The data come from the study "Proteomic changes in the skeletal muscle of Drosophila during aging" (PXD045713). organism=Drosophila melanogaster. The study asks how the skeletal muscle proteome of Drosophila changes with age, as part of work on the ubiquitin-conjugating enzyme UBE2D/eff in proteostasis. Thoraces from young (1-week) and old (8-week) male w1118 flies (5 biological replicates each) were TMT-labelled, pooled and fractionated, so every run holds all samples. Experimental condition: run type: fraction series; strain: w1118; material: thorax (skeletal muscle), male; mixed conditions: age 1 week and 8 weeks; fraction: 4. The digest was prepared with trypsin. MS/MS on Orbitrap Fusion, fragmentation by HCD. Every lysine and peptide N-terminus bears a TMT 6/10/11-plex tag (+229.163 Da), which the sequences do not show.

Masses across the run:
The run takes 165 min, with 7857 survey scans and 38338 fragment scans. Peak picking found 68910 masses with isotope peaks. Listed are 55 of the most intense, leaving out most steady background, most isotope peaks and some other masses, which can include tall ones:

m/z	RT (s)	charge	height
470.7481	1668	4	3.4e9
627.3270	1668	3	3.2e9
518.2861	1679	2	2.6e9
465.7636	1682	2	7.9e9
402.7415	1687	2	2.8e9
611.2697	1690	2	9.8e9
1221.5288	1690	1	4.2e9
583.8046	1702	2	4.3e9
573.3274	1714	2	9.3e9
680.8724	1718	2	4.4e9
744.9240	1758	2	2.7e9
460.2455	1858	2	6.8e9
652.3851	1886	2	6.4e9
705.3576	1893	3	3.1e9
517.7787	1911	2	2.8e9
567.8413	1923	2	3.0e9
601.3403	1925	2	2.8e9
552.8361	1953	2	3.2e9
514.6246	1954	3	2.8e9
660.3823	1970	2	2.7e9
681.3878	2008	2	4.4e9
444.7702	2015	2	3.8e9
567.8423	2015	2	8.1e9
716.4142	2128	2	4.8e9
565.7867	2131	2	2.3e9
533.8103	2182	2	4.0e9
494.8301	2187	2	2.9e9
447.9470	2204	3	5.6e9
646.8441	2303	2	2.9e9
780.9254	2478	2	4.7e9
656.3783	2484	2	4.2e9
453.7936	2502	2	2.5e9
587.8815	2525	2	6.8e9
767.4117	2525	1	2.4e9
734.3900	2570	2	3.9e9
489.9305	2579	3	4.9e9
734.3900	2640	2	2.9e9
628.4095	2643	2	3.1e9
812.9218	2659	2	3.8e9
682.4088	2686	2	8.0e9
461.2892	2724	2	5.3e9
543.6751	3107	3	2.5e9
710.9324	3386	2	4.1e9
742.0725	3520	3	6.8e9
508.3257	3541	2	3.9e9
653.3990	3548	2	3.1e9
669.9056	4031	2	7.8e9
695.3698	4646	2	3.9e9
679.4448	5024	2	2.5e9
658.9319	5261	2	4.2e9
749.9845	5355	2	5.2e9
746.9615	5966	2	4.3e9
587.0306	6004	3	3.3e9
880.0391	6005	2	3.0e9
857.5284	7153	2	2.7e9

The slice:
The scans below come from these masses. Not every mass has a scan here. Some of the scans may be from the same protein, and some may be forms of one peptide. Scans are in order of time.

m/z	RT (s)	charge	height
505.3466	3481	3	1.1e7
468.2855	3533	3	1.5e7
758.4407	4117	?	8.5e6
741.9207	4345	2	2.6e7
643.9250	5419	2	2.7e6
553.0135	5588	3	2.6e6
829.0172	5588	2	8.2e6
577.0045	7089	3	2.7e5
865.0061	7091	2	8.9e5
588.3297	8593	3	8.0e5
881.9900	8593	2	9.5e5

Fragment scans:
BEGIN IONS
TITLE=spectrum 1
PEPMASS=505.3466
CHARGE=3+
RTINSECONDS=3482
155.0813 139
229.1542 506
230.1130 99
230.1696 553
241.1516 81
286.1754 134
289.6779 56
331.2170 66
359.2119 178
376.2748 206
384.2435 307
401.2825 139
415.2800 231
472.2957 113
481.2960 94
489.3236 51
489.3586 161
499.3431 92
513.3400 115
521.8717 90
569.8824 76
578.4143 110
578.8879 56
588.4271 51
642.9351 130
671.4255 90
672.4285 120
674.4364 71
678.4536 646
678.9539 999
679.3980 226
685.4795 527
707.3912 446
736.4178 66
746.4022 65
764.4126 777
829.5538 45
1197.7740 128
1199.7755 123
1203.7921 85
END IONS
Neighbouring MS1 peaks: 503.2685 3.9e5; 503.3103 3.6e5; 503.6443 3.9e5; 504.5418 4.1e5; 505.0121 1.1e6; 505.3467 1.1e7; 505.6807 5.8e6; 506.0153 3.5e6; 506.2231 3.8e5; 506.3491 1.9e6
Assignments: 230.1696 [whole tag], 331.2170 [a1], 359.2119 [b1], 376.2748 [y1], 415.2800 [b3++], 472.2957 [b2], 489.3586 [y2], 499.3431 [precursor-H2O+++], 513.3400 [b5++], 521.8717 [y5++], 569.8824 [b6++], 578.4143 [y6++], 588.4271 [y3], 685.4795 [y4], 829.5538 [b3]
Leading candidate: ELKPVLK, probability 99%

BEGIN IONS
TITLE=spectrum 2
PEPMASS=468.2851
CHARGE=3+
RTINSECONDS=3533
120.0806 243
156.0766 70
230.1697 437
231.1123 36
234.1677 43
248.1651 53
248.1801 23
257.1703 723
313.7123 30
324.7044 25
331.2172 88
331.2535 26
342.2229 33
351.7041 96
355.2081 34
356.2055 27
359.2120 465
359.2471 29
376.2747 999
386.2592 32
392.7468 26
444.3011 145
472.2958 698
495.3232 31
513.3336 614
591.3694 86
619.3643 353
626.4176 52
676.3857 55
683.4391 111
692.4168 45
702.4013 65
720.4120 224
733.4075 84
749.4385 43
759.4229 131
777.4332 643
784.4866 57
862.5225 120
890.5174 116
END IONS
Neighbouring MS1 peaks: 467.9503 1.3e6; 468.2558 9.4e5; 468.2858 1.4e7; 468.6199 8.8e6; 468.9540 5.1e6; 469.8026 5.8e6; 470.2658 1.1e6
Assignments: 120.0806 [F immonium], 230.1697 [whole tag], 257.1703 [y2++], 313.7123 [y3++], 331.2172 [a1], 342.2229 [y4++], 359.2120 [b1], 359.2471 [y1-NH3], 376.2747 [y1], 392.7468 [y5++], 444.3011 [a2], 472.2958 [b2], 495.3232 [y2-H2O], 513.3336 [y2], 591.3694 [a3], 619.3643 [b3], 626.4176 [y3], 683.4391 [y4], 692.4168 [a4], 702.4013 [b4-H2O], 720.4120 [b4], 749.4385 [a5], 759.4229 [b5-H2O], 777.4332 [b5], 784.4866 [y5], 862.5225 [a6], 890.5174 [b6]
Leading candidate: EIFTGLHK, probability 99%

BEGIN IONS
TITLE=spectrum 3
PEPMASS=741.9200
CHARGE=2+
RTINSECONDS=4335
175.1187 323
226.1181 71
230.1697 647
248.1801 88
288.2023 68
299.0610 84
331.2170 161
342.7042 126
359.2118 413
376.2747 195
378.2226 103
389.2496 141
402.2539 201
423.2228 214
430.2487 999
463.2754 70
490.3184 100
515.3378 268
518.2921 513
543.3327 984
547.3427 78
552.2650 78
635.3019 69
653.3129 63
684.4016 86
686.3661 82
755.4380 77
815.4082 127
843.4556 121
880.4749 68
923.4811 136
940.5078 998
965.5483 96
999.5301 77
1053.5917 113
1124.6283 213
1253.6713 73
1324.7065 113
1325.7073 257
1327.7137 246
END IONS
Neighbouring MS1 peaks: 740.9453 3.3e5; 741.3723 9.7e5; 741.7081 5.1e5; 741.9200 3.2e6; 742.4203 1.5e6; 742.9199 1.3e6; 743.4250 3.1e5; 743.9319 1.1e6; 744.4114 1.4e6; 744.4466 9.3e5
Assignments: 175.1187 [y1], 230.1697 [whole tag], 288.2023 [y2], 331.2170 [a1], 359.2118 [b1], 389.2496 [y3], 402.2539 [a2], 423.2228 [int PPLD], 430.2487 [b2], 515.3378 [a3], 518.2921 [y4], 543.3327 [b3], 552.2650 [int PPLDE], 653.3129 [int PPLDET], 843.4556 [y7], 923.4811 [y8-NH3], 940.5078 [y8], 965.5483 [b7], 1053.5917 [y9], 1124.6283 [y10]
Leading candidate: EAIPPLDETIR, probability 99%

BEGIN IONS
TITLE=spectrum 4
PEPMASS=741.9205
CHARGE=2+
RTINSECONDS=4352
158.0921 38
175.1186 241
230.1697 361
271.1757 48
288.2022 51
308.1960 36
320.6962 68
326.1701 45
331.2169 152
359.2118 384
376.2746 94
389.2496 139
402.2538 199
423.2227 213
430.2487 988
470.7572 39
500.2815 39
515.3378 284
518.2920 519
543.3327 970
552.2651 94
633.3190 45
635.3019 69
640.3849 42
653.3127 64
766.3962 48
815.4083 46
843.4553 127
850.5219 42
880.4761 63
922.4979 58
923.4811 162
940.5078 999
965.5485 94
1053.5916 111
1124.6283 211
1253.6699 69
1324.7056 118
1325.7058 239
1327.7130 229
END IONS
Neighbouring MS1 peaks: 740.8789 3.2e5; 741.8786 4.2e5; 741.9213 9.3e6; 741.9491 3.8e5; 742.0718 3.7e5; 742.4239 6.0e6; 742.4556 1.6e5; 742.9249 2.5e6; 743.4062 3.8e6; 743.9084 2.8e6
The same precursor as scan 3 and at about the same time. Shared peaks include scan 3's y1, y2, y3, y4, y7, y8, y9 and y10.
Assignments: 158.0921 [y1-NH3], 175.1186 [y1], 230.1697 [whole tag], 271.1757 [y2-NH3], 288.2022 [y2], 308.1960 [int IPP], 326.1701 [int PLD], 331.2169 [a1], 359.2118 [b1], 389.2496 [y3], 402.2538 [a2], 423.2227 [int PPLD], 430.2487 [b2], 470.7572 [y8++], 500.2815 [y4-H2O], 515.3378 [a3], 518.2920 [y4], 543.3327 [b3], 552.2651 [int PPLDE], 633.3190 [y5], 640.3849 [b4], 653.3127 [int PPLDET], 843.4553 [y7], 850.5219 [b6], 922.4979 [y8-H2O], 923.4811 [y8-NH3], 940.5078 [y8], 965.5485 [b7], 1053.5916 [y9], 1124.6283 [y10]
Leading candidate: EAIPPLDETIR, probability 99%

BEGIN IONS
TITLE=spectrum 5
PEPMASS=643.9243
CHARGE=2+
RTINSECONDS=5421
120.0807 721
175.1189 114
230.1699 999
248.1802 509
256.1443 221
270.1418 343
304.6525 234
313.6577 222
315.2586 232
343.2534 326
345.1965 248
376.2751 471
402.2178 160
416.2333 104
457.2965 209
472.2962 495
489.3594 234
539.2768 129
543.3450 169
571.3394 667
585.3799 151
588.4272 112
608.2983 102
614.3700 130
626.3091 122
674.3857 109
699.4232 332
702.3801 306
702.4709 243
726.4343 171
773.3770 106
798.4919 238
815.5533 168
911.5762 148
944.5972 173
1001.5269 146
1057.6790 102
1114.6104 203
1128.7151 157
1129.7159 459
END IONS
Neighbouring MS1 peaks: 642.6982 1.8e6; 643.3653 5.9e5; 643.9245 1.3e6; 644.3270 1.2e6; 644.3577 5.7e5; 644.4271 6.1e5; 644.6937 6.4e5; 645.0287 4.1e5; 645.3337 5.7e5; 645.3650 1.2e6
Assignments: 230.1699 [whole tag], 315.2586 [a1], 343.2534 [b1], 376.2751 [y1], 472.2962 [b2], 489.3594 [y2], 585.3799 [b3], 588.4272 [y3], 699.4232 [b4], 702.4709 [y4], 798.4919 [b5], 815.5533 [y5], 911.5762 [b6], 944.5972 [y6]
Leading candidate: LEINVLK, probability 99%

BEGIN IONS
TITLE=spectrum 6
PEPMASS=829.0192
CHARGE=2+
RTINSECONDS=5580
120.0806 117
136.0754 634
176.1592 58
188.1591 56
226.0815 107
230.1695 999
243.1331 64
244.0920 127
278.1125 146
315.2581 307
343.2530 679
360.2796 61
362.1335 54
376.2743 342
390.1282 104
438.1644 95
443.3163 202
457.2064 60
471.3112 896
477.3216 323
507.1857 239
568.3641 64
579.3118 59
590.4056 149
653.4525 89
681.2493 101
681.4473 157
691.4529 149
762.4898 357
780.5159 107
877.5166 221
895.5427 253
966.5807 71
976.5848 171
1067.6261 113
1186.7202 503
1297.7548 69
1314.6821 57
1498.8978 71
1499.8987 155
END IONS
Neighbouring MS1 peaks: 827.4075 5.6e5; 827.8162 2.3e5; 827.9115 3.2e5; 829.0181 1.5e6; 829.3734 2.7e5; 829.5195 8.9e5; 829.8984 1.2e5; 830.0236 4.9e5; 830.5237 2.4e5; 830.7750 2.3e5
Assignments: 230.1695 [whole tag], 315.2581 [a1], 343.2530 [b1], 376.2743 [y1], 443.3163 [a2], 471.3112 [b2], 477.3216 [y2], 568.3641 [b3], 590.4056 [y3], 653.4525 [a4], 681.4473 [b4], 691.4529 [y4], 762.4898 [y5], 780.5159 [b5], 877.5166 [y6], 895.5427 [b6], 966.5807 [b7], 976.5848 [y7], 1067.6261 [b8], 1186.7202 [y9], 1297.7548 [y10-NH3]
Leading candidate: LQPIVDATITK, probability 99%

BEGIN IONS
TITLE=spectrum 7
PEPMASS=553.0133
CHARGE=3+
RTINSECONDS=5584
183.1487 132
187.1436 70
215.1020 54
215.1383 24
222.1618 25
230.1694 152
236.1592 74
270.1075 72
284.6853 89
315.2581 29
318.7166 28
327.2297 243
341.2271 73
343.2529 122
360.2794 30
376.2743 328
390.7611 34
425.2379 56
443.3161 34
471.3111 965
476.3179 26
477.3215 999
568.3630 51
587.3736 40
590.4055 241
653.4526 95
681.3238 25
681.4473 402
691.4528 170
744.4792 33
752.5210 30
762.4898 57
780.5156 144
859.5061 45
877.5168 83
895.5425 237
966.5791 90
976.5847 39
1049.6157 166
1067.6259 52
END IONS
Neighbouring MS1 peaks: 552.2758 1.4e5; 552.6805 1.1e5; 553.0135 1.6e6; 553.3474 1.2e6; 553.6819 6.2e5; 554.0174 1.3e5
Same neutral mass as scan 6, in a different charge state and at about the same time. Recurring here: that scan's b8, y1, y2, y3, y4, y5, y6 and y7.
Assignments: 187.1436 [int TI-CO], 215.1020 [int VD], 215.1383 [int TI], 230.1694 [whole tag], 315.2581 [a1], 343.2529 [b1], 376.2743 [y1], 425.2379 [int PIVD], 443.3161 [a2], 471.3111 [b2], 477.3215 [y2], 568.3630 [b3], 590.4055 [y3], 653.4526 [a4], 681.4473 [b4], 691.4528 [y4], 744.4792 [y5-H2O], 752.5210 [a5], 762.4898 [y5], 780.5156 [b5], 859.5061 [y6-H2O], 877.5168 [y6], 895.5425 [b6], 966.5791 [b7], 976.5847 [y7], 1049.6157 [b8-H2O], 1067.6259 [b8]
Leading candidate: LQPIVDATITK, probability 99%

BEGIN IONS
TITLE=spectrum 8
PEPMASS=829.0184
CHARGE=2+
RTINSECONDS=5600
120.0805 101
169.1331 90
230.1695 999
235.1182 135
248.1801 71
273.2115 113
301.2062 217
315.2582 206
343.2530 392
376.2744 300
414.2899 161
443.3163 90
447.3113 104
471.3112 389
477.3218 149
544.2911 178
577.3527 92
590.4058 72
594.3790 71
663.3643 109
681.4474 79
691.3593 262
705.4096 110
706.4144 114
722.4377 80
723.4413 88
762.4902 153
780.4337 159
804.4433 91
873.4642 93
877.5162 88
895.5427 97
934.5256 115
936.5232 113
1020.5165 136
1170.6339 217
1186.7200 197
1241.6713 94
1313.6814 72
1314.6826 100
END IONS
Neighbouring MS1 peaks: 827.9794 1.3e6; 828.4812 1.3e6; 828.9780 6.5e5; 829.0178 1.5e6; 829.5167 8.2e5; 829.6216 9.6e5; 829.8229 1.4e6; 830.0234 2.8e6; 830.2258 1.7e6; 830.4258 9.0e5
The same precursor as scan 6 and at about the same time. Shared peaks include that scan's b4, b6, y1, y2, y3, y5, y6 and y9.
Assignments: 230.1695 [whole tag], 315.2582 [a1], 343.2530 [b1], 376.2744 [y1], 443.3163 [a2], 471.3112 [b2], 477.3218 [y2], 590.4058 [y3], 681.4474 [b4], 762.4902 [y5], 877.5162 [y6], 895.5427 [b6], 1186.7200 [y9]
Leading candidate: LQPIVDATITK, probability 99%

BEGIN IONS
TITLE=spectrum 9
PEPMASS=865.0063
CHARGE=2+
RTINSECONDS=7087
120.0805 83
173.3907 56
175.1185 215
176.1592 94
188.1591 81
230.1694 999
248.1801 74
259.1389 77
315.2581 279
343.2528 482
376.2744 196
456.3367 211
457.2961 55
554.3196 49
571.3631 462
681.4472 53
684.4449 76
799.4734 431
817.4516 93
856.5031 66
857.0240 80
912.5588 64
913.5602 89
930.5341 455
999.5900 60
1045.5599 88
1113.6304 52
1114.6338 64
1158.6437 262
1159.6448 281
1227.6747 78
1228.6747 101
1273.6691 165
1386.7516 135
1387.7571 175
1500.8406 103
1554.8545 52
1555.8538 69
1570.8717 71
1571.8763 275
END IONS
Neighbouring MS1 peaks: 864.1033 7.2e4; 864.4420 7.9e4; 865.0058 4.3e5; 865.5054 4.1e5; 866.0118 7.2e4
Assignments: 175.1185 [y1], 230.1694 [whole tag], 259.1389 [y2-NH3], 315.2581 [a1], 343.2528 [b1], 456.3367 [b2], 571.3631 [b3], 684.4449 [b4], 799.4734 [b5], 817.4516 [y7], 912.5588 [b6], 930.5341 [y8], 999.5900 [b7], 1045.5599 [y9], 1113.6304 [b8], 1114.6338 [b8 isotope], 1158.6437 [y10], 1159.6448 [y10 isotope], 1227.6747 [b9], 1228.6747 [b9 isotope], 1273.6691 [y11], 1386.7516 [y12], 1387.7571 [y12 isotope]
Leading candidate: LIDLDLSNNLITR, probability 99%

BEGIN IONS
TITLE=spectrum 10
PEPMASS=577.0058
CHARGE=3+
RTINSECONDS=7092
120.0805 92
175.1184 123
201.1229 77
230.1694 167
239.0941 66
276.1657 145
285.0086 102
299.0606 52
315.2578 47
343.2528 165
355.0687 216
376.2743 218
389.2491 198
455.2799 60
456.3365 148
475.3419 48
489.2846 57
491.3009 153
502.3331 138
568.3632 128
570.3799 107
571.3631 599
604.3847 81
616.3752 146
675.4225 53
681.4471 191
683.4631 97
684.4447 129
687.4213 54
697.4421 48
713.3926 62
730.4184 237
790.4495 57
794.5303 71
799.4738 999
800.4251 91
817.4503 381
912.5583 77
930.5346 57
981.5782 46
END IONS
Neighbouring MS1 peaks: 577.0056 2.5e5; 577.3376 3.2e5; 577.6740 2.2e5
The same neutral mass as scan 9, in a different charge state and at about the same time. Recurring here: that scan's b2, b3, b4, b5, b6, y1, y7 and y8.
Assignments: 175.1184 [y1], 201.1229 [int LS], 230.1694 [whole tag], 276.1657 [y2], 315.2578 [a1], 343.2528 [b1], 389.2491 [y3], 456.3365 [b2], 502.3331 [y4], 571.3631 [b3], 616.3752 [y5], 684.4447 [b4], 713.3926 [y6-NH3], 730.4184 [y6], 799.4738 [b5], 800.4251 [y7-NH3], 817.4503 [y7], 912.5583 [b6], 930.5346 [y8], 981.5782 [b7-H2O]
Leading candidate: LIDLDLSNNLITR, probability 99%

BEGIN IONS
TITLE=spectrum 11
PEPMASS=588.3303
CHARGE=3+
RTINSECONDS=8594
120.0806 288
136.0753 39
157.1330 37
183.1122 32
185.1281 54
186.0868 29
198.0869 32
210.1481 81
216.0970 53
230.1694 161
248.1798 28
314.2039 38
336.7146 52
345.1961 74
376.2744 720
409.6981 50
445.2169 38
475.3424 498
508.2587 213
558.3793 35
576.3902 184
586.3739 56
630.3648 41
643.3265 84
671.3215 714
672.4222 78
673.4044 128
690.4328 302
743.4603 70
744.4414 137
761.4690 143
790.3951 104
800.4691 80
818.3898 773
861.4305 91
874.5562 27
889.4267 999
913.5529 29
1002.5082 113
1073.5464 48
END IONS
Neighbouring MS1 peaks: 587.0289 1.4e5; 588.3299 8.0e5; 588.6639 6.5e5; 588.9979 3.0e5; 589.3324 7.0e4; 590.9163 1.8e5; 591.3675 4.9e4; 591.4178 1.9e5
Assignments: 120.0806 [F immonium], 136.0753 [Y immonium], 157.1330 [int AL-CO], 185.1281 [int AL], 186.0868 [int AN], 198.0869 [int NT-H2O], 216.0970 [int NT], 230.1694 [whole tag], 336.7146 [y4-H2O++], 345.1961 [b1], 376.2744 [y1], 475.3424 [y2], 508.2587 [b2], 558.3793 [y3-H2O], 576.3902 [y3], 643.3265 [a3], 671.3215 [b3], 672.4222 [y4-H2O], 673.4044 [y4-NH3], 690.4328 [y4], 743.4603 [y5-H2O], 744.4414 [y5-NH3], 761.4690 [y5], 790.3951 [a4], 818.3898 [b4], 861.4305 [a5], 874.5562 [y6], 889.4267 [b5], 1002.5082 [b6], 1073.5464 [b7]
Leading candidate: DYYFALANTVK, probability 99%

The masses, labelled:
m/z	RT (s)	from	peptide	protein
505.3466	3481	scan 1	ELKPVLK	Gp150
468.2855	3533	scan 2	EIFTGLHK	Gp150
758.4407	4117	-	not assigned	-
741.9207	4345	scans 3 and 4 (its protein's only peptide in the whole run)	EAIPPLDETIR	v (rests on one peptide)
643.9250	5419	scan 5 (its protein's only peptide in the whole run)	LEINVLK	msn (rests on one peptide)
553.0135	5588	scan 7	LQPIVDATITK	Gp150
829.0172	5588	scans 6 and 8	LQPIVDATITK	Gp150
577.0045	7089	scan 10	LIDLDLSNNLITR	Gp150
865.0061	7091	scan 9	LIDLDLSNNLITR	Gp150
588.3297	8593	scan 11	DYYFALANTVK	Glyp
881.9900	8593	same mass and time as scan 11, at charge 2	DYYFALANTVK	Glyp

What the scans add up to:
- Scans 1, 2, 6, 7, 8, 9 and 10: 4 peptides of Gp150, isoform D (Gp150, Q8MLT4). These scans cover residues 191-201, 624-644 and 939-945 of its 1076 residues.